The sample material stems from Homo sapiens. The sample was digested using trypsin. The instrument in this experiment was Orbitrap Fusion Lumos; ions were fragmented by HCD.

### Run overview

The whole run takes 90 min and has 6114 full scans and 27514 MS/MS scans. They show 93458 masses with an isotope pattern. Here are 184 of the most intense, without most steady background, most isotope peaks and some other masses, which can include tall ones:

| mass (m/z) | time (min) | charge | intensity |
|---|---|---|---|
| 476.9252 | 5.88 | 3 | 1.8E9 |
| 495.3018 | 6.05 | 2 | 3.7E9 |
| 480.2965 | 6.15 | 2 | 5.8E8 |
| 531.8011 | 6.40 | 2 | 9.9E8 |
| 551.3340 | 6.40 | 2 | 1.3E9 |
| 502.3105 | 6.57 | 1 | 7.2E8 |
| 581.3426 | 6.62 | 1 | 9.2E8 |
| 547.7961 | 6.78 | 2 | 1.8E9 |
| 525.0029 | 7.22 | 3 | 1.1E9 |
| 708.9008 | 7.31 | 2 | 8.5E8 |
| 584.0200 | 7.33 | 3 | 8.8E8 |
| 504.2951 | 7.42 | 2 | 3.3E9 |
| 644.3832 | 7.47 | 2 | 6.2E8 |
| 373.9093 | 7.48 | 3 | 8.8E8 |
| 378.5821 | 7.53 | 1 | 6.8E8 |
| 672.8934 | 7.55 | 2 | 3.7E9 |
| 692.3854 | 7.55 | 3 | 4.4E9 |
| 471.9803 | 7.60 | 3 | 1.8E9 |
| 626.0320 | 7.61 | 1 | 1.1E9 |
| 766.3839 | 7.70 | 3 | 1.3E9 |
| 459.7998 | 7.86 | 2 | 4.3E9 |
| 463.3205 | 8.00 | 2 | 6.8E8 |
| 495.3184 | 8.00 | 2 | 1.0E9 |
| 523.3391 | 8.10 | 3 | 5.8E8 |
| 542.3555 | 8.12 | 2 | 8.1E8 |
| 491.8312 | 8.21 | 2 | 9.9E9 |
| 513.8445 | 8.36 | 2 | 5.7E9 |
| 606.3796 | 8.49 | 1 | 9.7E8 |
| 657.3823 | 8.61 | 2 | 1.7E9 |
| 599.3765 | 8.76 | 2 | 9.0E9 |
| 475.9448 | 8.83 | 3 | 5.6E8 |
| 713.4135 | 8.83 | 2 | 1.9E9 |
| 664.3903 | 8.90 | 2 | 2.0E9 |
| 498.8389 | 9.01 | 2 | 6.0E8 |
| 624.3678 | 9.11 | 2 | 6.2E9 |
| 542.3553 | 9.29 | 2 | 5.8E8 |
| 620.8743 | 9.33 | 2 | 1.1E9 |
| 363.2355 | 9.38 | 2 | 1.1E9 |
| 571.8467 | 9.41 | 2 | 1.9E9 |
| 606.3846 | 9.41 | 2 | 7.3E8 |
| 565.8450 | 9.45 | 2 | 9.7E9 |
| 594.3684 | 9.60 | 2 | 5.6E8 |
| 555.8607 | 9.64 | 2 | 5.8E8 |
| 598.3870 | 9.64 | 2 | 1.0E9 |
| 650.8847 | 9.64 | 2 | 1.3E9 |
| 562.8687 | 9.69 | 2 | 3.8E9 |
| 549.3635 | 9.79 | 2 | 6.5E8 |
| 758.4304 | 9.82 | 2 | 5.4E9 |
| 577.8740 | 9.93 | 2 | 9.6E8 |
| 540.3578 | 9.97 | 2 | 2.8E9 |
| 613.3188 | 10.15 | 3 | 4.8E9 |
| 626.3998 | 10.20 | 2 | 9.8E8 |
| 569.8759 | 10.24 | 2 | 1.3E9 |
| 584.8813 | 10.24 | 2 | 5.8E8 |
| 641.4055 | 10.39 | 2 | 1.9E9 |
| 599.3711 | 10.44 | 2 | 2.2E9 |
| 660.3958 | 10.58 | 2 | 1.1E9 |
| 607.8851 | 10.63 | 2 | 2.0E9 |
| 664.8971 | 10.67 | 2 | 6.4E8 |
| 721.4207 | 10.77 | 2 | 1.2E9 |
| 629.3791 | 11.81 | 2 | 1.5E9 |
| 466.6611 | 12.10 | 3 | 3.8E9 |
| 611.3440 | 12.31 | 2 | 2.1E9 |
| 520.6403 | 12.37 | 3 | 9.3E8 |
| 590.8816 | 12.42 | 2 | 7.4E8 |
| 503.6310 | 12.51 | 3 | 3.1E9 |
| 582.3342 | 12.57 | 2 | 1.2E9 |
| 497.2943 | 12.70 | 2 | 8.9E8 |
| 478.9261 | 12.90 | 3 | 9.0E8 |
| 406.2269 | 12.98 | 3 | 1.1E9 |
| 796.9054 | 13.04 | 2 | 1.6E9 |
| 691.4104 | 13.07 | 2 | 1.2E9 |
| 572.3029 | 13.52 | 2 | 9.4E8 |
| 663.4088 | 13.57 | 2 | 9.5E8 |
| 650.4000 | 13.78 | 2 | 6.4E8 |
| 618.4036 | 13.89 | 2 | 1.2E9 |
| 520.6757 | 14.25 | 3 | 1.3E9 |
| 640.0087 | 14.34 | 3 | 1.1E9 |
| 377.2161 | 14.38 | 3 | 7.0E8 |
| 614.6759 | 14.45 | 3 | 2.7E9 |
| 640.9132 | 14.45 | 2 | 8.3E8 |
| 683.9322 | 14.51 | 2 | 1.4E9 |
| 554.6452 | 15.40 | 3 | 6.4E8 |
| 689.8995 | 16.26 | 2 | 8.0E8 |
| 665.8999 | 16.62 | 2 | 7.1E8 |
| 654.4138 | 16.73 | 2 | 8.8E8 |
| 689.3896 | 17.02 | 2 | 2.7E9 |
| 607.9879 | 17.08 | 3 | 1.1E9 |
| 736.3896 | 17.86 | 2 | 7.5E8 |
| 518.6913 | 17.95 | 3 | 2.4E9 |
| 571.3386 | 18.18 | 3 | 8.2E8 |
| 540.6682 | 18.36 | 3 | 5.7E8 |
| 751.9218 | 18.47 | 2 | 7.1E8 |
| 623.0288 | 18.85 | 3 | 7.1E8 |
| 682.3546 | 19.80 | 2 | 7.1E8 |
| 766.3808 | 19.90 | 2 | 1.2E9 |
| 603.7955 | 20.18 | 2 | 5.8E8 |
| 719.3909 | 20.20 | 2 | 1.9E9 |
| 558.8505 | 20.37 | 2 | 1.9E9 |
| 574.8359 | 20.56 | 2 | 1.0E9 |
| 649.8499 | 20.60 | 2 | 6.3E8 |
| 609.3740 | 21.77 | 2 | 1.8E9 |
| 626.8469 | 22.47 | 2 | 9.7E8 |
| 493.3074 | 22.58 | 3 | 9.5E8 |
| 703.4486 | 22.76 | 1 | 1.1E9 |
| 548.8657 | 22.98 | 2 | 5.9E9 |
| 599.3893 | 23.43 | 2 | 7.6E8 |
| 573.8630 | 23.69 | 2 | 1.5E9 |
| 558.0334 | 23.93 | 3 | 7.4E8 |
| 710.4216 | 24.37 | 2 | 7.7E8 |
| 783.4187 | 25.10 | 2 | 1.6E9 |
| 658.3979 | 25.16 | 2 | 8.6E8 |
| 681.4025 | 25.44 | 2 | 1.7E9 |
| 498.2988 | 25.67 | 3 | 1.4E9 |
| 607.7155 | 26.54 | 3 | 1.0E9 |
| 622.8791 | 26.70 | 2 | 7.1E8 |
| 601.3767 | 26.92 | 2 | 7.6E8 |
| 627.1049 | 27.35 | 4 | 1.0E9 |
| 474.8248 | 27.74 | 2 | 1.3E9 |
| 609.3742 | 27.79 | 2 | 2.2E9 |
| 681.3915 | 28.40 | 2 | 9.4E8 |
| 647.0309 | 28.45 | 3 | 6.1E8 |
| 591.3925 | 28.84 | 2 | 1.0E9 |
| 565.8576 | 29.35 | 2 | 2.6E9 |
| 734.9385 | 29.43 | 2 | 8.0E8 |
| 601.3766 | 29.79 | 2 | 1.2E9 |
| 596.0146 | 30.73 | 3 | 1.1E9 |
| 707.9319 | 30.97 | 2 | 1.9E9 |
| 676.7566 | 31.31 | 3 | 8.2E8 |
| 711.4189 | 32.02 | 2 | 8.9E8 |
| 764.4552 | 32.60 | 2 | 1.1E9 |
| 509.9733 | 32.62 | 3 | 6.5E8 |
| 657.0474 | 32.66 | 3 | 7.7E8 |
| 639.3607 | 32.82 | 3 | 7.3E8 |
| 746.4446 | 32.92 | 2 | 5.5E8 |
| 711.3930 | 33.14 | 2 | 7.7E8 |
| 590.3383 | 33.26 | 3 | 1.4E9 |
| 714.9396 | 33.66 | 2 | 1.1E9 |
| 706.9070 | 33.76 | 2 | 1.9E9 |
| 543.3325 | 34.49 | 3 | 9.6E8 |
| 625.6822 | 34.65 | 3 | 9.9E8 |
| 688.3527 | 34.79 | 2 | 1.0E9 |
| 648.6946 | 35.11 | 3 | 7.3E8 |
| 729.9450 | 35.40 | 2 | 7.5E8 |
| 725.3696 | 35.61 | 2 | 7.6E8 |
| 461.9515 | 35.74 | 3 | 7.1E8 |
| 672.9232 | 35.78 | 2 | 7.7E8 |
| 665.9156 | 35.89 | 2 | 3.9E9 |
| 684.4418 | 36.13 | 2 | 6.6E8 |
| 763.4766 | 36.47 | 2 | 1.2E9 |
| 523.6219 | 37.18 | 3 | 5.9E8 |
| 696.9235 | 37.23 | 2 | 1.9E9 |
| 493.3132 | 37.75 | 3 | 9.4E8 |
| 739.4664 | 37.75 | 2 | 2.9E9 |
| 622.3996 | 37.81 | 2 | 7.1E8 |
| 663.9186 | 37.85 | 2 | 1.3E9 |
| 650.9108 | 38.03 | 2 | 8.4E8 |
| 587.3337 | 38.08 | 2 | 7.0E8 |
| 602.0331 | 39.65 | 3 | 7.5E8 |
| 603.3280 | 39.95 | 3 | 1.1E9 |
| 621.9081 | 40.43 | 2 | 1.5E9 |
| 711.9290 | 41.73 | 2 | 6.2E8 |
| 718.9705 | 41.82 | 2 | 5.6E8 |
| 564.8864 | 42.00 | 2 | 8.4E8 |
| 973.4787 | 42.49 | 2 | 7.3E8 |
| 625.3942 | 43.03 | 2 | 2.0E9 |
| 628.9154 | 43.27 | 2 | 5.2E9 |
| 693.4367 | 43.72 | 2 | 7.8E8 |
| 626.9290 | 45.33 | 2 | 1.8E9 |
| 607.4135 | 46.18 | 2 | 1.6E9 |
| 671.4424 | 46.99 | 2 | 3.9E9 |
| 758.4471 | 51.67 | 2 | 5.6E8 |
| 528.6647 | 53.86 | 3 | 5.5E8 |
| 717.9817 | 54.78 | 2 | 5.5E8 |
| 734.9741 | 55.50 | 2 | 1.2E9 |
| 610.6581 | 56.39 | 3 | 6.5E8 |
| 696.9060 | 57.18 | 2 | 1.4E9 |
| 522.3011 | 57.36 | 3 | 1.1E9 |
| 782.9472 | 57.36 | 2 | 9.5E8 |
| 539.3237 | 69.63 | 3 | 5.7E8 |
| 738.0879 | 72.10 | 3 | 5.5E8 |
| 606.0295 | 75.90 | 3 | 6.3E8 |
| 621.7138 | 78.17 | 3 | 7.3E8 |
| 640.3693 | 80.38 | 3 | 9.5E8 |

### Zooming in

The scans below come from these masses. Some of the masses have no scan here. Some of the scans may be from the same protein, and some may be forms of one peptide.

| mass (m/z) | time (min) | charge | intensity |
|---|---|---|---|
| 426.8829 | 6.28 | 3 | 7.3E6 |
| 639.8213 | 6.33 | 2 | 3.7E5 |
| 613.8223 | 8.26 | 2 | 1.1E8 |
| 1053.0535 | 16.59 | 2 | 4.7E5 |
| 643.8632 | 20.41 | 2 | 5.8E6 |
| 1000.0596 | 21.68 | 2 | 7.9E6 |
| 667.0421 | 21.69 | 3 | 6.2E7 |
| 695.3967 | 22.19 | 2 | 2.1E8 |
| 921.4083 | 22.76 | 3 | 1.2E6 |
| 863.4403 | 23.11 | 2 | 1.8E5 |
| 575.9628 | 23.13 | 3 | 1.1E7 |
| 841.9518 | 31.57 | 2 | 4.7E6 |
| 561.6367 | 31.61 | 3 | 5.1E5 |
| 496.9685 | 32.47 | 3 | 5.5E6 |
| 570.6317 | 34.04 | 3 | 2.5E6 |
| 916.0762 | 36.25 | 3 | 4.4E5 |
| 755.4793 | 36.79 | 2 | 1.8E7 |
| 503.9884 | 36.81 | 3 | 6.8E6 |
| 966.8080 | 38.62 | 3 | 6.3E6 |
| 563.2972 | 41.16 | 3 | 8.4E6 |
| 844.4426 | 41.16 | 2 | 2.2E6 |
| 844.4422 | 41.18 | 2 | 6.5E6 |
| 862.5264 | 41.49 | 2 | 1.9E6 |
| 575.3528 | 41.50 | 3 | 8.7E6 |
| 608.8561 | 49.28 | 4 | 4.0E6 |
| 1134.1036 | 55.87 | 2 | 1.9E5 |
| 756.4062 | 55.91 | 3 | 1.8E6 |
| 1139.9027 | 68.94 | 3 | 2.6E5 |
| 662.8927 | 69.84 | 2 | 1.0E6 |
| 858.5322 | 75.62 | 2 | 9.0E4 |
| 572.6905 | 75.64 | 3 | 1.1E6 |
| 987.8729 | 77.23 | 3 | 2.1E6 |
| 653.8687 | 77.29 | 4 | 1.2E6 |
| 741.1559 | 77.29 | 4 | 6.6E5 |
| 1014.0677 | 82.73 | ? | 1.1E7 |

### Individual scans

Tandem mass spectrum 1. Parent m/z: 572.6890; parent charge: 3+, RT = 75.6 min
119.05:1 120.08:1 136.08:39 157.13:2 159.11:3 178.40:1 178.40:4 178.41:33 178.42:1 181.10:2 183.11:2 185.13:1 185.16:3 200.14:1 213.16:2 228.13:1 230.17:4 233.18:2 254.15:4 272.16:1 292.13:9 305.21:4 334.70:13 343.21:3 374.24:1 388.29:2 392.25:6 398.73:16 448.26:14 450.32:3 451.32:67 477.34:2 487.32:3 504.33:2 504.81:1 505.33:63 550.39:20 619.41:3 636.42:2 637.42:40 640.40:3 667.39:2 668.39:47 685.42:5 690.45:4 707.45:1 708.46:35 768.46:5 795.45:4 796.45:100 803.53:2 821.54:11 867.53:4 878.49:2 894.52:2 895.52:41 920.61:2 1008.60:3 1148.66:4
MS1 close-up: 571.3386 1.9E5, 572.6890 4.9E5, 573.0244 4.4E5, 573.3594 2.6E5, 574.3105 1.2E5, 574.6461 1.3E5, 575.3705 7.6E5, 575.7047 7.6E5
Identified fragments:
- 136.08: immonium Y
- 157.13: internal LA-CO
- 185.13: internal LA
- 185.16: internal VL-CO
- 200.14: internal QV-CO
- 213.16: internal VL
- 228.13: internal QV
- 254.15: internal LAS-H2O
- 272.16: internal LAS
- 292.13: internal YQ
- 305.21: whole tag
- 392.25: b(1)
- 451.32: y(1)
- 477.34: a(2)
- 487.32: b(2)-H2O
- 505.33: b(2)
- 550.39: y(2)
- 619.41: y(3)-H2O
- 637.42: y(3)
- 640.40: a(3)
- 668.39: b(3)
- 690.45: y(4)-H2O
- 708.46: y(4)
- 768.46: a(4)
- 796.45: b(4)
- 803.53: y(5)-H2O
- 821.54: y(5)
- 867.53: a(5)
- 878.49: b(5)-NH3
- 895.52: b(5)
- 920.61: y(6)
- 1008.60: b(6)
- 1148.66: b(8)-H2O
Suggested sequence: [TMTpro]-SLYQVLASVK[TMTpro] 99%

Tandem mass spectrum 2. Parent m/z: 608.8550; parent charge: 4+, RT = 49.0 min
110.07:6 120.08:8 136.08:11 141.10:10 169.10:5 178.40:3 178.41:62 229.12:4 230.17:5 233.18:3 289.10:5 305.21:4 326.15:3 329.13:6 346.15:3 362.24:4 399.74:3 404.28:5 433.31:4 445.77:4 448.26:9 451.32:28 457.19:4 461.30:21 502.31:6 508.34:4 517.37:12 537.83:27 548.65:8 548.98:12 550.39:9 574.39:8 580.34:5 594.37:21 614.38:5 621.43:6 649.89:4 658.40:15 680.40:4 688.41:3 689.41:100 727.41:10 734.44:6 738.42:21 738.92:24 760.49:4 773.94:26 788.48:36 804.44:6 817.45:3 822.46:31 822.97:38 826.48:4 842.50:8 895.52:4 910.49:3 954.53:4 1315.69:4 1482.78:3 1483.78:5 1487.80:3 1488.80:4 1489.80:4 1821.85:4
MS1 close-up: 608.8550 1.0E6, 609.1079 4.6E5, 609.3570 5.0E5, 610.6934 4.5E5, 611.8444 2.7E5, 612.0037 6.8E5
Identified fragments:
- 141.10: internal PA-CO
- 169.10: internal PA
- 229.12: internal LD
- 289.10: internal C[Carbamidomethyl]Q
- 305.21: whole tag
- 329.13: internal PAC[Carbamidomethyl]
- 362.24: b(1)
- 433.31: a(2)
- 445.77: y(5)^2
- 451.32: y(1)
- 457.19: internal PAC[Carbamidomethyl]Q
- 461.30: b(2)
- 502.31: y(6)^2
- 508.34: y(2)
- 537.83: y(7)^2
- 548.65: y(12)^3
- 548.98: y(12)^3 13C
- 574.39: b(3)
- 594.37: y(8)^2
- 649.89: y(9)-NH3^2
- 658.40: y(9)^2
- 689.41: b(4)
- 734.44: y(4)
- 738.42: y(10)^2
- 738.92: y(10)^2 13C
- 760.49: a(5)
- 773.94: y(11)^2
- 788.48: b(5)
- 822.46: y(12)^2
- 822.97: y(12)^2 13C
Suggested sequence: [TMTpro]-GVLDVPAC[Carbamidomethyl]QIAIRPEGK[TMTpro] as its M+1 isotope 99%

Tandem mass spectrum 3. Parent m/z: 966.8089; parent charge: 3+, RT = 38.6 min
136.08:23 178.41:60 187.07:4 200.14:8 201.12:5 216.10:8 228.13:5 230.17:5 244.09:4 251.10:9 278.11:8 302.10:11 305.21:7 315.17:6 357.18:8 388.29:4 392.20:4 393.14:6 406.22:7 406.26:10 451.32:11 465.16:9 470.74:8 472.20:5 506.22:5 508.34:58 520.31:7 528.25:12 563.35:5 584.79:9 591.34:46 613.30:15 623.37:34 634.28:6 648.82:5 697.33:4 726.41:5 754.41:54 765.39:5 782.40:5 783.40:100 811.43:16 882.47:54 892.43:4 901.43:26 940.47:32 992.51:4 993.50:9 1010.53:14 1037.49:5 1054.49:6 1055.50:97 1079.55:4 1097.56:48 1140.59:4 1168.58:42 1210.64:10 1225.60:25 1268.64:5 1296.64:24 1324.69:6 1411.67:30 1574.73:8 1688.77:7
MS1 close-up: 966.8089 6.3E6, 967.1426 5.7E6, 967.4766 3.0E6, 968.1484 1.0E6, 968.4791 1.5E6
Identified fragments:
- 136.08: immonium Y
- 187.07: internal GE
- 200.14: internal NL-CO
- 201.12: internal LS
- 216.10: internal SQ
- 228.13: internal NL
- 244.09: internal GAD
- 278.11: internal YN
- 302.10: internal GED
- 305.21: whole tag
- 315.17: internal NLS
- 357.18: internal DLGA
- 392.20: y(4)^2
- 393.14: internal DYN
- 406.26: b(1)
- 451.32: y(1)
- 465.16: internal YGED
- 506.22: internal DYNL
- 508.34: y(2)
- 520.31: b(3)
- 563.35: a(4)
- 591.34: b(4)
- 623.37: y(3)
- 726.41: a(5)
- 754.41: b(5)
- 765.39: y(4)-H2O
- 783.40: y(4)
- 811.43: b(6)
- 882.47: y(5)
- 940.47: b(7)
- 992.51: y(6)-H2O
- 993.50: y(6)-NH3
- 1010.53: y(6)
- 1037.49: b(8)-H2O
- 1055.50: b(8)
- 1079.55: y(7)-H2O
- 1097.56: y(7)
- 1140.59: a(9)
- 1168.58: b(9)
- 1210.64: y(8)
- 1225.60: b(10)
- 1268.64: a(11)
- 1296.64: b(11)
- 1324.69: y(9)
- 1411.67: b(12)
- 1574.73: b(13)
- 1688.77: b(14)
Suggested sequence: [TMTpro]-TGGAYGEDLGADYNLSQVC[Carbamidomethyl]DGK[TMTpro] 99%

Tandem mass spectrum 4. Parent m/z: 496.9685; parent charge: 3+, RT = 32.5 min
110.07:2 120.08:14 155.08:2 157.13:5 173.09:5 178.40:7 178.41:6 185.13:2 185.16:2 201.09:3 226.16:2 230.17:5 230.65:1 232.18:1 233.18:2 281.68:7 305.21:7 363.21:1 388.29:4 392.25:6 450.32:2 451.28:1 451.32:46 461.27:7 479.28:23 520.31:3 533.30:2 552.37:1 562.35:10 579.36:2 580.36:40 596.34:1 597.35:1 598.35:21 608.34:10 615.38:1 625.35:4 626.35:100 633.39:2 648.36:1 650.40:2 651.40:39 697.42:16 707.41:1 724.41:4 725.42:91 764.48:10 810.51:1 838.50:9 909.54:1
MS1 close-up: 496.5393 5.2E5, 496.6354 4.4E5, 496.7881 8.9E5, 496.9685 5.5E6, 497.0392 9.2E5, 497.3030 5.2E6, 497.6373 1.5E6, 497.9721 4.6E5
Identified fragments:
- 120.08: immonium F
- 157.13: internal LA-CO
- 173.09: internal AE-CO
- 185.13: internal LA
- 201.09: internal AE
- 226.16: y(1)^2
- 281.68: y(2)-H2O^2
- 305.21: whole tag
- 392.25: b(1)
- 451.28: a(2)
- 451.32: y(1)
- 461.27: b(2)-H2O
- 479.28: b(2)
- 562.35: y(2)-H2O
- 580.36: y(2)
- 598.35: a(3)
- 608.34: b(3)-H2O
- 626.35: b(3)
- 633.39: y(3)-H2O
- 651.40: y(3)
- 697.42: a(4)
- 707.41: b(4)-H2O
- 725.42: b(4)
- 764.48: y(4)
- 810.51: a(5)
- 838.50: b(5)
- 909.54: b(6)
Suggested sequence: [TMTpro]-SSFVLAEK[TMTpro] 99%

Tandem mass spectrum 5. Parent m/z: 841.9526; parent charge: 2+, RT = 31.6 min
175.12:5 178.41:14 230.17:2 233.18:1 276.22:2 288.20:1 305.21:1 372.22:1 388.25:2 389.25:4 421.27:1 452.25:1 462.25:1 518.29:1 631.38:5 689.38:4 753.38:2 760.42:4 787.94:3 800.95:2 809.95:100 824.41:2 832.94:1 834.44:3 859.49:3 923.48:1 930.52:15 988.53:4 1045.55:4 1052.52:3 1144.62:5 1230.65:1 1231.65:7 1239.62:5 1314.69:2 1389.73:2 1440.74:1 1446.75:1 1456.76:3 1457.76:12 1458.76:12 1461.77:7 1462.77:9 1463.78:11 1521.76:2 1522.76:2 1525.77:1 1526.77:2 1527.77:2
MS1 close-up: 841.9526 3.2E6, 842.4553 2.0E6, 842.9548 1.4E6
Identified fragments:
- 175.12: y(1)
- 288.20: y(2)
- 305.21: whole tag
- 372.22: y(3)-NH3
- 389.25: y(3)
- 452.25: b(1)
- 518.29: y(4)
- 631.38: y(5)
- 689.38: b(4)-CH4SO
- 753.38: b(4)
- 760.42: y(6)
- 809.95: precursor-CH4SO^2
- 824.41: b(5)
- 832.94: precursor-H2O^2
- 859.49: y(7)
- 923.48: b(6)
- 930.52: y(8)
- 988.53: b(7)-CH4SO
- 1045.55: y(9)
- 1052.52: b(7)
- 1144.62: y(10)
- 1230.65: b(9)-CH4SO
- 1231.65: y(11)
Suggested sequence: [TMTpro]-M[Oxidation]SVDAVEIETLR 99%

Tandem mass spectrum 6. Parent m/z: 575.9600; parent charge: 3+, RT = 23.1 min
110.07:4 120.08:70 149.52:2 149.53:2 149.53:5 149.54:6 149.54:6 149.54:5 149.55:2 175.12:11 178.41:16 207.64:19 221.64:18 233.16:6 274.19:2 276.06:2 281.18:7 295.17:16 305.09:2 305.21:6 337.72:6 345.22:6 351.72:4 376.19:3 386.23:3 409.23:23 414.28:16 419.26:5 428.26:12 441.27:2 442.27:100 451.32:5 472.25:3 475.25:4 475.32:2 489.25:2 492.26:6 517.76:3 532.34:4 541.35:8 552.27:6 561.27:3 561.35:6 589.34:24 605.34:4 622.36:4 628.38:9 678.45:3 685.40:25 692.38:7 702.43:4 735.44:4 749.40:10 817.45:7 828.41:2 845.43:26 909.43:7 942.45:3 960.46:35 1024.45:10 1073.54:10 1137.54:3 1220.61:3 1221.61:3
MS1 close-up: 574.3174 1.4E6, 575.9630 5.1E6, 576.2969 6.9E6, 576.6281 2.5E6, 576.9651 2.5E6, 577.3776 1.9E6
Identified fragments:
- 110.07: immonium H
- 120.08: immonium F
- 175.12: y(1)
- 221.64: b(1)^2
- 274.19: y(2)
- 276.06: internal DC[Carbamidomethyl]
- 295.17: b(2)^2
- 305.09: internal C[Carbamidomethyl]GS
- 305.21: whole tag
- 345.22: y(3)
- 351.72: b(3)^2
- 376.19: internal FLD
- 409.23: b(4)^2
- 414.28: a(1)
- 428.26: y(4)-CH4SO
- 442.27: b(1)
- 489.25: b(5)^2
- 492.26: y(4)
- 517.76: b(6)^2
- 541.35: y(5)-CH4SO
- 552.27: b(7)-H2O^2
- 561.27: b(7)^2
- 561.35: a(2)
- 589.34: b(2)
- 605.34: y(5)
- 628.38: y(6)-CH4SO
- 685.40: y(7)-CH4SO
- 692.38: y(6)
- 702.43: b(3)
- 749.40: y(7)
- 817.45: b(4)
- 845.43: y(8)-CH4SO
- 909.43: y(8)
- 960.46: y(9)-CH4SO
- 1024.45: y(9)
- 1073.54: y(10)-CH4SO
- 1137.54: y(10)
- 1220.61: y(11)-CH4SO
- 1221.61: y(11)-CH4SO 13C
Suggested sequence: [TMTpro]-HFLDC[Carbamidomethyl]GSIM[Oxidation]AVR 90%

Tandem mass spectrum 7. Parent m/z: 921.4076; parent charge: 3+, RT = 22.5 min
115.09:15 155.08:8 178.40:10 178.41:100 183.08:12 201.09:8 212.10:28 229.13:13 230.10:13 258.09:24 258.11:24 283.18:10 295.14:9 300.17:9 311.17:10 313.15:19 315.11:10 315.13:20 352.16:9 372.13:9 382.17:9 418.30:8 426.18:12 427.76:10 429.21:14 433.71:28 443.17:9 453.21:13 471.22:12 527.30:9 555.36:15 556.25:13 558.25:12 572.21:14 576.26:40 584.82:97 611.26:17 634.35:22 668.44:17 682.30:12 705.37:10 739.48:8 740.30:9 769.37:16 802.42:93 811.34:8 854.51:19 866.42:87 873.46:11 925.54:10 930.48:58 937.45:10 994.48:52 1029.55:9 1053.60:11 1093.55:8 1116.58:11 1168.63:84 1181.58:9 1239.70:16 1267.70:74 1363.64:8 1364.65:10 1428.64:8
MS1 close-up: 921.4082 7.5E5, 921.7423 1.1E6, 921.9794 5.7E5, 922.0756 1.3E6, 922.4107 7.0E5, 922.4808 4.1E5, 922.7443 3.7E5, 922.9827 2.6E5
Identified fragments:
- 183.08: b(2)-H2O
- 201.09: b(2)
- 212.10: internal GGP
- 258.11: b(3)
- 311.17: internal PAAA
- 315.11: internal GPC[Carbamidomethyl]
- 315.13: b(4)
- 372.13: internal GGPC[Carbamidomethyl]
- 426.18: internal PC[Carbamidomethyl]PA
- 433.71: y(8)^2
- 556.25: y(4)
- 572.21: b(6)
- 705.37: y(7)-CH4SO
- 740.30: b(8)
- 769.37: y(7)
- 802.42: y(8)-CH4SO
- 811.34: b(9)
- 866.42: y(8)
- 873.46: y(9)-CH4SO
- 930.48: y(10)-CH4SO
- 937.45: y(9)
- 994.48: y(10)
- 1029.55: y(11)-CH4SO
- 1093.55: y(11)
- 1116.58: y(12)-CH4SO
- 1363.64: y(14)-CH4SO
- 1364.65: y(14)-CH4SO 13C
Suggested sequence: [Acetyl]-SAGGPC[Carbamidomethyl]PAAAGGGPGGASC[Carbamidomethyl]SVGAPGGVSM[Oxidation]FR 90%

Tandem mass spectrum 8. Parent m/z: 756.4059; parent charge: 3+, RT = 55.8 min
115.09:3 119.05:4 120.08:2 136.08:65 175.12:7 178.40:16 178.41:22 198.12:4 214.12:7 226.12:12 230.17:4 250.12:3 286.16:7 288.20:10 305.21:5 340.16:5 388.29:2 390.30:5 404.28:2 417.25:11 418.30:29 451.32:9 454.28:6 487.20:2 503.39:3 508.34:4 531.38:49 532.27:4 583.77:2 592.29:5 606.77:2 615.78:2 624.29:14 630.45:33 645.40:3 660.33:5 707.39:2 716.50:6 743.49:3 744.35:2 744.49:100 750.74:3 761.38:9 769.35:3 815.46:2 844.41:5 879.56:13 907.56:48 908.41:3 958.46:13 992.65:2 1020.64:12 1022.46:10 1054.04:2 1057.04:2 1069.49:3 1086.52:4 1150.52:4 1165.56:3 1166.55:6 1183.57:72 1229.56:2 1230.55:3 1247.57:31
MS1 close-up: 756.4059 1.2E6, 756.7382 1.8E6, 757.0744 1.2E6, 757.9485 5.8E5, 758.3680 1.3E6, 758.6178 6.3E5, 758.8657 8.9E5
Identified fragments:
- 136.08: immonium Y
- 175.12: y(1)
- 198.12: internal PQ-CO
- 214.12: internal VN
- 226.12: internal PQ
- 288.20: y(2)
- 305.21: whole tag
- 340.16: internal PQN
- 390.30: a(1)
- 417.25: y(3)
- 418.30: b(1)
- 487.20: internal PQNM[Oxidation]
- 503.39: a(2)
- 531.38: b(2)
- 532.27: y(4)
- 592.29: y(10)-CH4SO^2
- 615.78: y(10)-NH3^2
- 624.29: y(10)^2
- 630.45: b(3)
- 660.33: y(5)
- 716.50: a(4)
- 744.35: y(6)-NH3
- 744.49: b(4)
- 761.38: y(6)
- 844.41: y(7)-CH4SO
- 879.56: a(5)
- 907.56: b(5)
- 908.41: y(7)
- 958.46: y(8)-CH4SO
- 992.65: a(6)
- 1020.64: b(6)
- 1022.46: y(8)
- 1086.52: y(9)-CH4SO
- 1150.52: y(9)
- 1183.57: y(10)-CH4SO
- 1229.56: y(10)-H2O
- 1230.55: y(10)-NH3
- 1247.57: y(10)
Suggested sequence: [TMTpro]-LIVNYLPQNM[Oxidation]TQDELR 99%

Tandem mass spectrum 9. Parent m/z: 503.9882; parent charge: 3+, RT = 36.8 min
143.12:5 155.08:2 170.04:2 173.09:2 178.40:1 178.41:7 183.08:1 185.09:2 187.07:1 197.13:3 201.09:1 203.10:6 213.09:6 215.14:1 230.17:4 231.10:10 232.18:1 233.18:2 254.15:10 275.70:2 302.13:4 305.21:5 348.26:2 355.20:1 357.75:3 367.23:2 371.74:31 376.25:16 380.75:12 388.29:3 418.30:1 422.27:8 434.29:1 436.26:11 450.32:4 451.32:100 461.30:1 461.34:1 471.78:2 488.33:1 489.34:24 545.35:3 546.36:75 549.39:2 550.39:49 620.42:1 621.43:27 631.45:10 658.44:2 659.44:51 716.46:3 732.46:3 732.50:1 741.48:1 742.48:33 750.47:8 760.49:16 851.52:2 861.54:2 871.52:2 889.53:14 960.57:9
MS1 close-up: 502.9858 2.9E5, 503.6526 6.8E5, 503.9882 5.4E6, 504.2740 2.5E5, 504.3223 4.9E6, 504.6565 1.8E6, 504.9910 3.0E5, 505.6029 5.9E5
Identified fragments:
- 173.09: internal EA-CO
- 183.08: internal EA-H2O
- 197.13: internal LT-H2O
- 201.09: internal EA
- 203.10: internal TE-CO
- 213.09: internal TE-H2O
- 215.14: internal LT
- 231.10: internal TE
- 275.70: y(2)^2
- 302.13: internal TEA
- 305.21: whole tag
- 348.26: a(1)
- 376.25: b(1)
- 434.29: y(1)-NH3
- 451.32: y(1)
- 461.34: a(2)
- 489.34: b(2)
- 546.36: b(3)
- 550.39: y(2)
- 621.43: y(3)
- 631.45: a(4)
- 659.44: b(4)
- 732.46: y(4)-H2O
- 732.50: a(5)
- 742.48: b(5)-H2O
- 750.47: y(4)
- 760.49: b(5)
- 851.52: y(5)
- 861.54: a(6)
- 871.52: b(6)-H2O
- 889.53: b(6)
- 960.57: b(7)
Suggested sequence: [TMTpro]-ALGLTEAVK[TMTpro] 99%

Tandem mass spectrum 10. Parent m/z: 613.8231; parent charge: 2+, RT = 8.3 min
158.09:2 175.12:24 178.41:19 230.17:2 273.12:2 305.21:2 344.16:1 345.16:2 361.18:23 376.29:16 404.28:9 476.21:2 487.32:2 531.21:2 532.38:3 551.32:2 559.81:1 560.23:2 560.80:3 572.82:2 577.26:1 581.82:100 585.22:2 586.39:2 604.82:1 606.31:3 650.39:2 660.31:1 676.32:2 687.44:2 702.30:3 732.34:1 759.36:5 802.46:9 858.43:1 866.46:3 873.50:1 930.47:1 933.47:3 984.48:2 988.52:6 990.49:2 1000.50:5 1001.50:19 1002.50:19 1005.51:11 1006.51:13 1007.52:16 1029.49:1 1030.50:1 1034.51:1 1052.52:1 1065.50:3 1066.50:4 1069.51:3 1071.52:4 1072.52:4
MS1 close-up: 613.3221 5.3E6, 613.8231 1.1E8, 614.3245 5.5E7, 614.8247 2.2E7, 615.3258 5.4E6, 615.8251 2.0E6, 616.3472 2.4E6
Identified fragments:
- 158.09: y(1)-NH3
- 175.12: y(1)
- 273.12: y(2)-NH3
- 305.21: whole tag
- 344.16: y(3)-NH3
- 361.18: y(3)
- 376.29: a(1)
- 404.28: b(1)
- 476.21: y(4)
- 487.32: b(2)-CH4SO
- 551.32: b(2)
- 560.23: y(5)-NH3
- 577.26: y(5)
- 581.82: precursor-CH4SO^2
- 586.39: b(3)-CH4SO
- 604.82: precursor-H2O^2
- 650.39: b(3)
- 676.32: y(6)
- 687.44: b(4)-CH4SO
- 759.36: y(7)-CH4SO
- 802.46: b(5)-CH4SO
- 866.46: b(5)
- 873.50: b(6)-CH4SO
- 988.52: b(7)-CH4SO
- 1034.51: b(7)-H2O
- 1052.52: b(7)
Suggested sequence: [TMTpro]-VM[Oxidation]VTDADR 99%

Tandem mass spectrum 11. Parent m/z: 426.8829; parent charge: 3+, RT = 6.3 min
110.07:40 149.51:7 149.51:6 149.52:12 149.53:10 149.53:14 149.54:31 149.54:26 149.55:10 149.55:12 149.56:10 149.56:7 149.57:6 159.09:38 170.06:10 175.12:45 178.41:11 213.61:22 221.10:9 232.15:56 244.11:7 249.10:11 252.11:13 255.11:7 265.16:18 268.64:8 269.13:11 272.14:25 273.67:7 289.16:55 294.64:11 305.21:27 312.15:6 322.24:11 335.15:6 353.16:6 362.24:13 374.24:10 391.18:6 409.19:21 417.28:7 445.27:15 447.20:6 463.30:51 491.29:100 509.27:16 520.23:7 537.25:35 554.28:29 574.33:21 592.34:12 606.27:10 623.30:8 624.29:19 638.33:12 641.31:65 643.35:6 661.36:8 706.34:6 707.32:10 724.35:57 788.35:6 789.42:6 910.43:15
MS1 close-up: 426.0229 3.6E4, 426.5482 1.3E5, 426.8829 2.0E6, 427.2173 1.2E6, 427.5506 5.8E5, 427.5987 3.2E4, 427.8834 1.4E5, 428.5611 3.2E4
Identified fragments:
- 110.07: immonium H
- 159.09: immonium W
- 175.12: y(1)
- 213.61: y(3)^2
- 252.11: internal HN
- 269.13: y(4)-NH3^2
- 272.14: y(2)-NH3
- 289.16: y(2)
- 305.21: whole tag
- 312.15: y(5)-H2O^2
- 335.15: internal SQH-H2O
- 353.16: internal SQH
- 409.19: y(3)-NH3
- 463.30: a(1)
- 491.29: b(1)
- 537.25: y(4)-NH3
- 554.28: y(4)
- 574.33: b(2)-CH4SO
- 623.30: y(5)-H2O
- 624.29: y(5)-NH3
- 638.33: b(2)
- 641.31: y(5)
- 661.36: b(3)-CH4SO
- 724.35: y(6)-CH4SO
- 788.35: y(6)
- 789.42: b(4)-CH4SO
Suggested sequence: [TMTpro]-WM[Oxidation]SQHNR 99%

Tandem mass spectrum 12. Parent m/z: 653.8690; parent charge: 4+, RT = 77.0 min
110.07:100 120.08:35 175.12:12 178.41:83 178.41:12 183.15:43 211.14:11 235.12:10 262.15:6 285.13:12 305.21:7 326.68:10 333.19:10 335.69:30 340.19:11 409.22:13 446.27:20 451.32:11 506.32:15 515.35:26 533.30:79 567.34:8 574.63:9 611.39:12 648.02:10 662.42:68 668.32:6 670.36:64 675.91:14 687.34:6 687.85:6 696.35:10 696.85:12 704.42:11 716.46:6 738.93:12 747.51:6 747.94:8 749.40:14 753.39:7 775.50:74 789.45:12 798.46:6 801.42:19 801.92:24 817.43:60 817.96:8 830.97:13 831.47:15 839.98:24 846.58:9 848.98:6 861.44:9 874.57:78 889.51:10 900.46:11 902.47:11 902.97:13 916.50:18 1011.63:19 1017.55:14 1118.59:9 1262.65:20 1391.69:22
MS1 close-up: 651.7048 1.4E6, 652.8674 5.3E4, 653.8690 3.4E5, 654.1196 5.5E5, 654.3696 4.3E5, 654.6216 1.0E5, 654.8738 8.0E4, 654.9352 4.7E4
Identified fragments:
- 110.07: immonium H
- 120.08: immonium F
- 175.12: y(1)
- 183.15: internal PI-CO
- 211.14: internal PI
- 235.12: internal HP
- 262.15: y(2)
- 285.13: internal FH
- 305.21: whole tag
- 326.68: y(6)-H2O^2
- 333.19: y(3)
- 335.69: y(6)^2
- 340.19: internal PIE
- 409.22: y(7)^2
- 446.27: y(4)
- 506.32: b(6)^2
- 515.35: b(2)
- 533.30: y(5)
- 611.39: b(8)^2
- 662.42: b(3)
- 670.36: y(6)
- 675.91: b(9)^2
- 687.34: y(13)-H2O^2
- 687.85: y(13)-H2O^2 13C
- 696.35: y(13)^2
- 696.85: y(13)^2 13C
- 704.42: b(10)^2
- 738.93: b(11)-H2O^2
- 747.51: a(4)
- 747.94: b(11)^2
- 775.50: b(4)
- 789.45: b(12)-H2O^2
- 798.46: b(12)^2
- 801.42: y(15)^2
- 801.92: y(15)^2 13C
- 817.43: y(7)
- 839.98: b(13)-H2O^2
- 846.58: a(5)
- 848.98: b(13)^2
- 874.57: b(5)
- 889.51: b(14)-H2O^2
- 916.50: y(8)
- 1011.63: b(6)
- 1017.55: y(9)
- 1118.59: y(10)
- 1262.65: y(12)
- 1391.69: y(13)
Suggested sequence: [TMTpro]-PLFLVHPIEGSTTVFHSLASR 99%

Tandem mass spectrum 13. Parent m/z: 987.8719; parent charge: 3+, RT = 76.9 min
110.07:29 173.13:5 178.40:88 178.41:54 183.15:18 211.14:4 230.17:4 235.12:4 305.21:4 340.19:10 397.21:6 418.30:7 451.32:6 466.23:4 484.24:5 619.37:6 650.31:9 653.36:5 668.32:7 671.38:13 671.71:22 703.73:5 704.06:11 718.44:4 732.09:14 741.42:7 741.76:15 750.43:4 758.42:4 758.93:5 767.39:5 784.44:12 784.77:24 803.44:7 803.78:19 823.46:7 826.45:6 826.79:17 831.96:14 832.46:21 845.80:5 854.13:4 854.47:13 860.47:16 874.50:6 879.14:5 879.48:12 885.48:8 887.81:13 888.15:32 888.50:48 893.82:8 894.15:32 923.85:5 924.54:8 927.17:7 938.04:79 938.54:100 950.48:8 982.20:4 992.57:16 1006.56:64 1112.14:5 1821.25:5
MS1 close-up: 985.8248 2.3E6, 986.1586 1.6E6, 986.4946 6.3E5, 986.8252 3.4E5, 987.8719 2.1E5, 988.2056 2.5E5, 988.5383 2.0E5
Identified fragments:
- 110.07: immonium H
- 305.21: whole tag
- 340.19: internal PIE
- 397.21: internal PIEG
- 418.30: b(1)
- 484.24: internal PIEGS
- 619.37: b(3)
- 653.36: b(9)^2
- 718.44: b(4)
- 758.42: b(11)^2
- 758.93: b(11)^2 13C
- 831.96: b(12)^2
- 832.46: b(12)^2 13C
- 888.50: b(13)^2
- 938.04: b(14)^2
- 938.54: b(14)^2 13C
- 950.48: y(9)
- 1006.56: b(15)^2
Suggested sequence: [TMTpro]-LNSVQSSERPLFLVHPIEGSTTVF 90%

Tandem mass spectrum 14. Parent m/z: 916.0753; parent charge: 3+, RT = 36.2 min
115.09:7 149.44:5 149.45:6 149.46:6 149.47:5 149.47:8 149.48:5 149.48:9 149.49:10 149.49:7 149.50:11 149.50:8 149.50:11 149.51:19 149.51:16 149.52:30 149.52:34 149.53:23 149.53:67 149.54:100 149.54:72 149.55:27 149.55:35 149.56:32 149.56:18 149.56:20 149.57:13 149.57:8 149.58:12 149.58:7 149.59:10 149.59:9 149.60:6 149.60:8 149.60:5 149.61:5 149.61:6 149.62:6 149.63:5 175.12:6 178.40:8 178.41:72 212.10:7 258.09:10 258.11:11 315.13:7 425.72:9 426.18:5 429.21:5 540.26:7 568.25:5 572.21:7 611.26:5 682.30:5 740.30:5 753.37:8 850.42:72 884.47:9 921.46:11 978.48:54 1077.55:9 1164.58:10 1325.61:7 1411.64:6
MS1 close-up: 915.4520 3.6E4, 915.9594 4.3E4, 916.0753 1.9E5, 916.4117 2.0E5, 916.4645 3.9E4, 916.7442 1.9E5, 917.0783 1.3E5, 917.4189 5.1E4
Compared with scan 7, this peptide measures about 16.00 Da lighter. Shared peaks include scan 7's b(3), b(4), b(6) and b(8). Shifted by that mass, divided by the ion's charge: scan 7's y(4) to 540.26, y(7) to 753.37, y(8) to 850.42, y(8)^2 to 425.72, y(9) to 921.46.
Identified fragments:
- 175.12: y(1)
- 212.10: internal GGP
- 258.11: b(3)
- 315.13: b(4)
- 425.72: y(8)^2
- 426.18: internal PC[Carbamidomethyl]PA
- 540.26: y(4)
- 568.25: internal PC[Carbamidomethyl]PAAA
- 572.21: b(6)
- 740.30: b(8)
- 753.37: y(7)
- 850.42: y(8)
- 921.46: y(9)
- 978.48: y(10)
- 1077.55: y(11)
- 1164.58: y(12)
- 1411.64: y(14)
Suggested sequence: [Acetyl]-SAGGPC[Carbamidomethyl]PAAAGGGPGGASC[Carbamidomethyl]SVGAPGGVSMFR 90%

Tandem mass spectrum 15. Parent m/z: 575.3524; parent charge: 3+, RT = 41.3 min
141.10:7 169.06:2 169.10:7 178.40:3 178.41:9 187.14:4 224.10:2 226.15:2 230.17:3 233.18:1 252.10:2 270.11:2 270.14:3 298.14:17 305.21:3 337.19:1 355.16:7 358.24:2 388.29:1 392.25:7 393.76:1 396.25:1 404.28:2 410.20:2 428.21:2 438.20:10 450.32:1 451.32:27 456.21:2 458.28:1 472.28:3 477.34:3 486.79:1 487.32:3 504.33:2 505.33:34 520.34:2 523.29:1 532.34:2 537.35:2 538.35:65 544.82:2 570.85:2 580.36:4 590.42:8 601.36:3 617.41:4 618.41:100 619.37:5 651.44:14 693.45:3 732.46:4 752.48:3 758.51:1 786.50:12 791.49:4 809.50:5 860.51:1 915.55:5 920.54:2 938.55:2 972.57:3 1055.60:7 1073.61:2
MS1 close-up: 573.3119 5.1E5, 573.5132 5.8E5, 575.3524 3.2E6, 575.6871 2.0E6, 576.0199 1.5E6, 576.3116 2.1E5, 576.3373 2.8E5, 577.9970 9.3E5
Identified fragments:
- 141.10: internal PA-CO
- 169.10: internal PA
- 298.14: internal PAE
- 305.21: whole tag
- 355.16: internal PAEG
- 392.25: b(1)
- 396.25: y(5)-H2O^2
- 451.32: y(1)
- 456.21: internal PAEGT
- 477.34: a(2)
- 487.32: b(2)-H2O
- 505.33: b(2)
- 520.34: y(2)-H2O
- 538.35: y(2)
- 544.82: y(8)-H2O^2
- 590.42: a(3)
- 601.36: y(9)-H2O^2
- 618.41: b(3)
- 651.44: y(3)
- 752.48: y(4)
- 758.51: a(5)
- 786.50: b(5)
- 791.49: y(5)-H2O
- 809.50: y(5)
- 915.55: b(6)
- 920.54: y(6)-H2O
- 938.55: y(6)
- 972.57: b(7)
- 1055.60: b(8)-H2O
- 1073.61: b(8)
Suggested sequence: [TMTpro]-SLIPAEGTLSK[TMTpro] 99%
Likely co-fragmented peptide: [TMTpro]-VQSLQTALEK[TMTpro]/3 at m/z 575.69, with b(2) 532.34, y(2) 580.36, b(3) 619.37, y(3) 693.45, b(4) 732.46, b(5) 860.51

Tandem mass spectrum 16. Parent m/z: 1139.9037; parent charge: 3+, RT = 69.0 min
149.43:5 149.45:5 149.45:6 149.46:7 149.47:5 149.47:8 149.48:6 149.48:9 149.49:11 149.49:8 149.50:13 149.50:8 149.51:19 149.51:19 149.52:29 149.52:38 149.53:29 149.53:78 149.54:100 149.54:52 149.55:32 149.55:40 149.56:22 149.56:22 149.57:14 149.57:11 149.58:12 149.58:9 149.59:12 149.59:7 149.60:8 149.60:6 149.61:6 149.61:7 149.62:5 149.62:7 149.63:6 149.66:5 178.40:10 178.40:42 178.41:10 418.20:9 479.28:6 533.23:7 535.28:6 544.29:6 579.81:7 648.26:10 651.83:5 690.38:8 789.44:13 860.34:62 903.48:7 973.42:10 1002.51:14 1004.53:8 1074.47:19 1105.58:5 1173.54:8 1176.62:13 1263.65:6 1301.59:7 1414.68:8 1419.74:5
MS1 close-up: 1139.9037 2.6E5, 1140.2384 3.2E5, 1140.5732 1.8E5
Identified fragments:
- 418.20: y(3)
- 479.28: b(2)
- 533.23: y(4)
- 648.26: y(5)
- 690.38: b(4)
- 789.44: b(5)
- 860.34: y(7)
- 903.48: b(6)
- 973.42: y(8)
- 1004.53: b(7)
- 1074.47: y(9)
- 1105.58: b(8)
- 1173.54: y(10)
- 1176.62: b(9)
- 1263.65: b(10)
- 1301.59: y(11)
- 1414.68: y(12)
- 1419.74: b(12)
Suggested sequence: [TMTpro]-SSPNVNTTASGVEDLNIIQVTIPDDDNER 99%

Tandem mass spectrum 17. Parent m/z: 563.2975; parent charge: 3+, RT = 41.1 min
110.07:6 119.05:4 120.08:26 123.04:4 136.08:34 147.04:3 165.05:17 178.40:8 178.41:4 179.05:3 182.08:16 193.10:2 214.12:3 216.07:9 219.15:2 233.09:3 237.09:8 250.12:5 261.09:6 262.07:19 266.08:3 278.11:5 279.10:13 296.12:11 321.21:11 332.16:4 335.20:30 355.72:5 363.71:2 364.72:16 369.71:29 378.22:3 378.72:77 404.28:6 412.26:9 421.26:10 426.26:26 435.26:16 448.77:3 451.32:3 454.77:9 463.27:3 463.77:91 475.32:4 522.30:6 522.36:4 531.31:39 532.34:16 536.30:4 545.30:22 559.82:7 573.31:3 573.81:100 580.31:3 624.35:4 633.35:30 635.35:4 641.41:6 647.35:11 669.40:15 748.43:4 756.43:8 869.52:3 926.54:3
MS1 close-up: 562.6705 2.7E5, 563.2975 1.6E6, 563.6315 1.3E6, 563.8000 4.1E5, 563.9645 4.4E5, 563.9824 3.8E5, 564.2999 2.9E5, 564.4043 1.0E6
Identified fragments:
- 110.07: immonium H
- 120.08: immonium F
- 136.08: immonium Y
- 182.08: y(1)
- 214.12: internal VN
- 278.11: y(2)-H2O
- 279.10: y(2)-NH3
- 296.12: y(2)
- 335.20: b(4)^2
- 369.71: b(5)-H2O^2
- 378.72: b(5)^2
- 404.28: b(1)
- 426.26: b(6)-H2O^2
- 435.26: b(6)^2
- 454.77: b(7)-H2O^2
- 463.77: b(7)^2
- 475.32: b(2)
- 532.34: b(3)
- 536.30: b(8)-H2O^2
- 545.30: b(8)^2
- 573.81: b(9)^2
- 641.41: a(4)
- 647.35: b(10)^2
- 669.40: b(4)
- 756.43: b(5)
- 869.52: b(6)
- 926.54: b(7)
Suggested sequence: [TMTpro]-VAGHSLGYGFVNY 99%

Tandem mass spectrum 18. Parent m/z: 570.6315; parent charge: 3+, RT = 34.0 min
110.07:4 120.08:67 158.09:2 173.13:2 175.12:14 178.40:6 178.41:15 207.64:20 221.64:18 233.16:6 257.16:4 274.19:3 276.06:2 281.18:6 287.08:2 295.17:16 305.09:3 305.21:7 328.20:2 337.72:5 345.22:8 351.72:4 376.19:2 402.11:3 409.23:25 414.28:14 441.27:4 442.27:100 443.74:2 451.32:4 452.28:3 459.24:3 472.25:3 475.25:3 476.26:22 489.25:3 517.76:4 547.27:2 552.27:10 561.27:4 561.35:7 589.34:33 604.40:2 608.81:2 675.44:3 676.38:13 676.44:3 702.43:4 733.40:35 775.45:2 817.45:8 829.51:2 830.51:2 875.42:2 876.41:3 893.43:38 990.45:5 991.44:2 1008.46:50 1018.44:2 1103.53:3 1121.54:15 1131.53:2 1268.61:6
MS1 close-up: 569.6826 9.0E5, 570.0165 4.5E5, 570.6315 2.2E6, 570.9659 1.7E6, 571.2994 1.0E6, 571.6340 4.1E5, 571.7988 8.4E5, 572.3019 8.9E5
Compared with scan 6, this peptide measures about 15.99 Da lighter. The peaks in common include that scan's b(4), b(4)^2, b(5)^2, b(6)^2, b(7)^2, y(1), y(2) and y(3). Moved by the same mass: scan 6's y(4) to 476.26, y(6) to 676.38, y(7) to 733.40, y(8) to 893.43, y(9) to 1008.46.
Identified fragments:
- 110.07: immonium H
- 120.08: immonium F
- 158.09: y(1)-NH3
- 175.12: y(1)
- 221.64: b(1)^2
- 257.16: y(2)-NH3
- 274.19: y(2)
- 276.06: internal DC[Carbamidomethyl]
- 287.08: internal C[Carbamidomethyl]GS-H2O
- 295.17: b(2)^2
- 305.09: internal C[Carbamidomethyl]GS
- 305.21: whole tag
- 328.20: y(3)-NH3
- 345.22: y(3)
- 351.72: b(3)^2
- 376.19: internal FLD
- 409.23: b(4)^2
- 414.28: a(1)
- 442.27: b(1)
- 459.24: y(4)-NH3
- 476.26: y(4)
- 489.25: b(5)^2
- 517.76: b(6)^2
- 552.27: b(7)-H2O^2
- 561.27: b(7)^2
- 561.35: a(2)
- 589.34: b(2)
- 608.81: b(8)-H2O^2
- 676.38: y(6)
- 702.43: b(3)
- 733.40: y(7)
- 817.45: b(4)
- 875.42: y(8)-H2O
- 876.41: y(8)-NH3
- 893.43: y(8)
- 990.45: y(9)-H2O
- 991.44: y(9)-NH3
- 1008.46: y(9)
- 1103.53: b(7)-H2O
- 1121.54: b(7)
- 1268.61: y(11)
Suggested sequence: [TMTpro]-HFLDC[Carbamidomethyl]GSIMAVR 99%

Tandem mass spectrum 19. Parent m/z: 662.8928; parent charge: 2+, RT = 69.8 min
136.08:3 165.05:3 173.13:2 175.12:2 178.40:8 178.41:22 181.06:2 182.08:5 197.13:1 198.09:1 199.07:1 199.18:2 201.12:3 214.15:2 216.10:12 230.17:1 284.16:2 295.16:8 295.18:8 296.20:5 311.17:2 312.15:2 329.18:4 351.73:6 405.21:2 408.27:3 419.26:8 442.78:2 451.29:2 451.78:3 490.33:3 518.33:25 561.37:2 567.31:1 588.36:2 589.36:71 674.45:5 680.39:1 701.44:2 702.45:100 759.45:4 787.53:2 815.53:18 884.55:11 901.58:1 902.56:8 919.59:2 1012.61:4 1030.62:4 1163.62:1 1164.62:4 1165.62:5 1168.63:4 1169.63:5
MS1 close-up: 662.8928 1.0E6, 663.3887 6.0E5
Identified fragments:
- 136.08: immonium Y
- 173.13: internal LS-CO
- 182.08: y(1)
- 198.09: internal SQ-H2O
- 201.12: internal LS
- 216.10: internal SQ
- 295.16: y(2)
- 311.17: internal LSQ-H2O
- 329.18: internal LSQ
- 405.21: y(3)-H2O
- 419.26: b(1)
- 490.33: a(2)
- 518.33: b(2)
- 561.37: a(3)
- 589.36: b(3)
- 674.45: a(4)
- 702.45: b(4)
- 787.53: a(5)
- 815.53: b(5)
- 884.55: b(6)-H2O
- 902.56: b(6)
- 1012.61: b(7)-H2O
- 1030.62: b(7)
Suggested sequence: [TMTpro]-NVALLSQLY 99%

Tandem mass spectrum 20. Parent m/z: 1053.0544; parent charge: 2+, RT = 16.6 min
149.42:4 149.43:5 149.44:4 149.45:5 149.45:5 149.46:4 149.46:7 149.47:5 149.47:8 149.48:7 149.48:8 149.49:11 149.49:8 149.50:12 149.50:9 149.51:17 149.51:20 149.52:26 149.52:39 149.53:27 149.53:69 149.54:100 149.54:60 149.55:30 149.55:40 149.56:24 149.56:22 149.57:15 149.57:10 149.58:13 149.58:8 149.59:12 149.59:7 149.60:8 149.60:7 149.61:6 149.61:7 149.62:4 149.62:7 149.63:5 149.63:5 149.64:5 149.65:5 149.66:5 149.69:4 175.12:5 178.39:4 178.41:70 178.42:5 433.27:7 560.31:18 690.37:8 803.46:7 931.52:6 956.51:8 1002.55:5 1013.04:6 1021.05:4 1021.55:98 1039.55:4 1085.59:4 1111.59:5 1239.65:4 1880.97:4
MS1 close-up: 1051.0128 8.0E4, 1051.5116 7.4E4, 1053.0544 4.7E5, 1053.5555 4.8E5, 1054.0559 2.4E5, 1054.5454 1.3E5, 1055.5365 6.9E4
Identified fragments:
- 175.12: y(1)
- 433.27: b(1)
- 560.31: y(5)
- 690.37: b(3)
- 803.46: b(4)
- 931.52: b(5)
- 956.51: y(9)
- 1002.55: b(6)
- 1021.05: precursor-CH4SO^2
- 1039.55: y(10)-CH4SO
- 1085.59: b(7)-CH4SO
Suggested sequence: [TMTpro]-QEQIQAM[Oxidation]PLADSQAVR 90%

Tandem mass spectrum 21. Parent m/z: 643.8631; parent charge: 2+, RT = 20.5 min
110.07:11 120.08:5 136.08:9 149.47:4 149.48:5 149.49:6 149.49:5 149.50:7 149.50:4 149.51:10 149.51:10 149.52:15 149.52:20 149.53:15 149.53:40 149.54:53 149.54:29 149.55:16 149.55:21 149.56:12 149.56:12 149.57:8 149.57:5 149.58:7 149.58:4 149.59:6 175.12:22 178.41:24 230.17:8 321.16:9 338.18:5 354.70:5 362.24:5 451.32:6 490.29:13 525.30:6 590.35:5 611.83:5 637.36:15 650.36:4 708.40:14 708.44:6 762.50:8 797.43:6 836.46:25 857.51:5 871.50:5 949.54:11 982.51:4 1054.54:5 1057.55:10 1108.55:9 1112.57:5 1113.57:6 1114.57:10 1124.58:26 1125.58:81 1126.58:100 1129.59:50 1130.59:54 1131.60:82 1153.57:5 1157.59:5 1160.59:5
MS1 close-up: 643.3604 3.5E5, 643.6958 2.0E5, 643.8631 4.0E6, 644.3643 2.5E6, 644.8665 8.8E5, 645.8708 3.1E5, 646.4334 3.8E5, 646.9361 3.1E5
Identified fragments:
- 120.08: immonium F
- 136.08: immonium Y
- 175.12: y(1)
- 321.16: y(2)-NH3
- 338.18: y(2)
- 362.24: b(1)
- 490.29: b(2)
- 637.36: b(3)
- 650.36: y(5)
- 708.40: b(4)
- 797.43: y(6)
- 836.46: b(5)
- 949.54: b(6)
Suggested sequence: [TMTpro]-GQFAQLYR 90%

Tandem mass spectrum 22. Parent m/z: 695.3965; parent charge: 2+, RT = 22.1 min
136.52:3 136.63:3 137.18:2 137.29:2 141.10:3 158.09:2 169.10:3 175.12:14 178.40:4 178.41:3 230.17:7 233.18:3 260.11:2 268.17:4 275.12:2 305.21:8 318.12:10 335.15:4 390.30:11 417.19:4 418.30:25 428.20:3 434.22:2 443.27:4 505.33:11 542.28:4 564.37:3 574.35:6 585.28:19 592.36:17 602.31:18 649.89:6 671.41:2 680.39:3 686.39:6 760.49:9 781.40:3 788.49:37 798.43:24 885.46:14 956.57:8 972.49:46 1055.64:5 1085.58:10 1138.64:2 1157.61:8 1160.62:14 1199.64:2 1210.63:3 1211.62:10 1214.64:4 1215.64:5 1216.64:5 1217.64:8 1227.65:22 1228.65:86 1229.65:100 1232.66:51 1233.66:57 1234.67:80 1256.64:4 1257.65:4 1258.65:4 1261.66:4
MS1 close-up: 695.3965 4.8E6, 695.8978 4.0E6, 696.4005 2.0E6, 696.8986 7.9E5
Identified fragments:
- 158.09: y(1)-NH3
- 175.12: y(1)
- 268.17: internal VPA
- 305.21: whole tag
- 318.12: y(2)-NH3
- 335.15: y(2)
- 390.30: a(1)
- 417.19: y(3)-NH3
- 418.30: b(1)
- 428.20: internal PAVC[Carbamidomethyl]
- 434.22: y(3)
- 505.33: b(2)
- 564.37: a(3)
- 574.35: b(3)-H2O
- 585.28: y(5)-NH3
- 592.36: b(3)
- 602.31: y(5)
- 671.41: b(4)-H2O
- 686.39: precursor-H2O^2
- 760.49: a(5)
- 781.40: y(7)-NH3
- 788.49: b(5)
- 798.43: y(7)
- 885.46: y(8)
- 956.57: b(7)
- 972.49: y(9)
- 1055.64: b(8)
Suggested sequence: [TMTpro]-LSSPVPAVC[Carbamidomethyl]R 99%

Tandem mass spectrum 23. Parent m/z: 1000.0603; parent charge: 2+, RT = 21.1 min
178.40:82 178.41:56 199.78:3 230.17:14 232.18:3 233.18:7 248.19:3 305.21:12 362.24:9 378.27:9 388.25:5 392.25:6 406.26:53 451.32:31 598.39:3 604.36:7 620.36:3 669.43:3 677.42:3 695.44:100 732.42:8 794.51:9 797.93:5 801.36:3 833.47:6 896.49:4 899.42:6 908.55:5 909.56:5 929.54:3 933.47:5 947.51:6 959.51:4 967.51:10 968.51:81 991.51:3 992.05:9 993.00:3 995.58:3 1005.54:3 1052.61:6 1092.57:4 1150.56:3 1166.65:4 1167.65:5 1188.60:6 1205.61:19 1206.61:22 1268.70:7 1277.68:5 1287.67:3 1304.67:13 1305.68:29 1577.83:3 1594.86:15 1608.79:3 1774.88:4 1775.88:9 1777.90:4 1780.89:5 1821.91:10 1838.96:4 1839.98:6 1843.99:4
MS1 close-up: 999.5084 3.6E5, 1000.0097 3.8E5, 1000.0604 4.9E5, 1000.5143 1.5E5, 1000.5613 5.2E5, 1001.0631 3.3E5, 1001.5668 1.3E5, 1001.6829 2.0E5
Identified fragments:
- 305.21: whole tag
- 378.27: a(1)
- 406.26: b(1)
- 451.32: y(1)
- 598.39: y(2)
- 604.36: b(3)
- 695.44: y(3)
- 732.42: b(4)
- 794.51: y(4)
- 833.47: b(5)
- 908.55: y(5)
- 909.56: y(5) 13C
- 947.51: b(6)
- 995.58: y(6)
- 1052.61: y(7)
- 1166.65: y(8)
- 1167.65: y(8) 13C
- 1205.61: b(9)
- 1206.61: b(9) 13C
- 1304.67: b(10)
Suggested sequence: [TMTpro]-TPTQTNGSNVPFK[TMTpro] 99%

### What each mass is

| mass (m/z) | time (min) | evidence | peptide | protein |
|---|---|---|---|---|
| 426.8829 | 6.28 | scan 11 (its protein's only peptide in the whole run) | [TMTpro]-WM[Oxidation]SQHNR | PAFAH1B2 (rests on one peptide) |
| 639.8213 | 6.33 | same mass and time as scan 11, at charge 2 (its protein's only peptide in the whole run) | [TMTpro]-WM[Oxidation]SQHNR | PAFAH1B2 (rests on one peptide) |
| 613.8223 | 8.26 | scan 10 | [TMTpro]-VM[Oxidation]VTDADR | GTF2I |
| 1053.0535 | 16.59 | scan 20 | [TMTpro]-QEQIQAM[Oxidation]PLADSQAVR | PLEC |
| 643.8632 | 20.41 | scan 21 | [TMTpro]-GQFAQLYR | PLCG1 |
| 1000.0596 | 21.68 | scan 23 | [TMTpro]-TPTQTNGSNVPFK[TMTpro] | GTF2I |
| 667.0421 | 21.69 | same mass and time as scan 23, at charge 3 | [TMTpro]-TPTQTNGSNVPFK[TMTpro] | GTF2I |
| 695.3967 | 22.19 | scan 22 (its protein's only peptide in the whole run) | [TMTpro]-LSSPVPAVC[Carbamidomethyl]R | RNASEH2A (rests on one peptide) |
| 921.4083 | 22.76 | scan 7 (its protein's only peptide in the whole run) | [Acetyl]-SAGGPC[Carbamidomethyl]PAAAGGGPGGASC[Carbamidomethyl]SVGAPGGVSM[Oxidation]FR | GOPC (rests on one peptide) |
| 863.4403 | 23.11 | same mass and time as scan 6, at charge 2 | [TMTpro]-HFLDC[Carbamidomethyl]GSIM[Oxidation]AVR | RBM34 |
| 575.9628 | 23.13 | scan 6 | [TMTpro]-HFLDC[Carbamidomethyl]GSIM[Oxidation]AVR | RBM34 |
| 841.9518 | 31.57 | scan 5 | [TMTpro]-M[Oxidation]SVDAVEIETLR | GTF2I |
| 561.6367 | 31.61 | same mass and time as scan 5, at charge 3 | [TMTpro]-M[Oxidation]SVDAVEIETLR | GTF2I |
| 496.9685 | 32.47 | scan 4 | [TMTpro]-SSFVLAEK[TMTpro] | FASN |
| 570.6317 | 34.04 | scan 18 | [TMTpro]-HFLDC[Carbamidomethyl]GSIMAVR | RBM34 |
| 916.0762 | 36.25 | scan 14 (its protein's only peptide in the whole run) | [Acetyl]-SAGGPC[Carbamidomethyl]PAAAGGGPGGASC[Carbamidomethyl]SVGAPGGVSMFR | GOPC (rests on one peptide) |
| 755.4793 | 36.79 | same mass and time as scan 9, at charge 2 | [TMTpro]-ALGLTEAVK[TMTpro] | GTF2I |
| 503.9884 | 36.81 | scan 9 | [TMTpro]-ALGLTEAVK[TMTpro] | GTF2I |
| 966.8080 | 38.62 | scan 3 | [TMTpro]-TGGAYGEDLGADYNLSQVC[Carbamidomethyl]DGK[TMTpro] | FASN |
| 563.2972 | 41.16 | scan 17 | [TMTpro]-VAGHSLGYGFVNY | ELAVL1 |
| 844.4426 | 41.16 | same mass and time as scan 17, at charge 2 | [TMTpro]-VAGHSLGYGFVNY | ELAVL1 |
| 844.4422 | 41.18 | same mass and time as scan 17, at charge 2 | [TMTpro]-VAGHSLGYGFVNY | ELAVL1 |
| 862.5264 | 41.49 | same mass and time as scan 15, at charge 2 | [TMTpro]-SLIPAEGTLSK[TMTpro] | RBM34 |
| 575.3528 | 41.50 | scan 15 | [TMTpro]-SLIPAEGTLSK[TMTpro] | RBM34 |
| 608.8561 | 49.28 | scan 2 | [TMTpro]-GVLDVPAC[Carbamidomethyl]QIAIRPEGK[TMTpro] as its M+1 isotope | PLCG1 |
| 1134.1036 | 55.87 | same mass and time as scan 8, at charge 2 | [TMTpro]-LIVNYLPQNM[Oxidation]TQDELR | ELAVL1 |
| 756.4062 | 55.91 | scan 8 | [TMTpro]-LIVNYLPQNM[Oxidation]TQDELR | ELAVL1 |
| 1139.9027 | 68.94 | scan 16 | [TMTpro]-SSPNVNTTASGVEDLNIIQVTIPDDDNER | GTF2I |
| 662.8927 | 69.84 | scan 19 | [TMTpro]-NVALLSQLY | ELAVL1 |
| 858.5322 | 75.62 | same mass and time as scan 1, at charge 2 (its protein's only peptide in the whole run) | [TMTpro]-SLYQVLASVK[TMTpro] | FHIP1A (rests on one peptide) |
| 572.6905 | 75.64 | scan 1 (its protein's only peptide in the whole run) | [TMTpro]-SLYQVLASVK[TMTpro] | FHIP1A (rests on one peptide) |
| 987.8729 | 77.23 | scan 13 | [TMTpro]-LNSVQSSERPLFLVHPIEGSTTVF | FASN |
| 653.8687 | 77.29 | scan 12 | [TMTpro]-PLFLVHPIEGSTTVFHSLASR | FASN |
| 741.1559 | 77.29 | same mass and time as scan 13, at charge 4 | [TMTpro]-LNSVQSSERPLFLVHPIEGSTTVF | FASN |
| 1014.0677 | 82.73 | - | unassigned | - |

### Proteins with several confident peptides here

- Scans 2 and 21: 2 peptides of 1-phosphatidylinositol 4,5-bisphosphate phosphodiesterase gamma-1 (PLCG1, P19174). These scans cover residues 211-218 and 874-890 of its 1290 residues.
- Scans 3, 4, 12 and 13: 4 peptides of Fatty acid synthase (FASN, P49327). These scans cover residues 2107-2114, 2234-2263 and 2450-2471 of its 2511 residues.
- Scans 5, 9, 10, 16 and 23: 5 peptides of General transcription factor II-I (GTF2I, P78347). These scans cover residues 102-113, 199-206, 586-594, 703-715 and 830-858 of its 998 residues.
- Scans 6, 15 and 18: 2 peptides of RNA-binding protein 34 (RBM34, P42696). These scans cover residues 218-228 and 306-317 of its 430 residues.
- Scans 8, 17 and 19: 3 peptides of ELAV-like protein 1 (ELAVL1, Q15717). These scans cover residues 22-37, 56-68 and 192-200 of its 326 residues.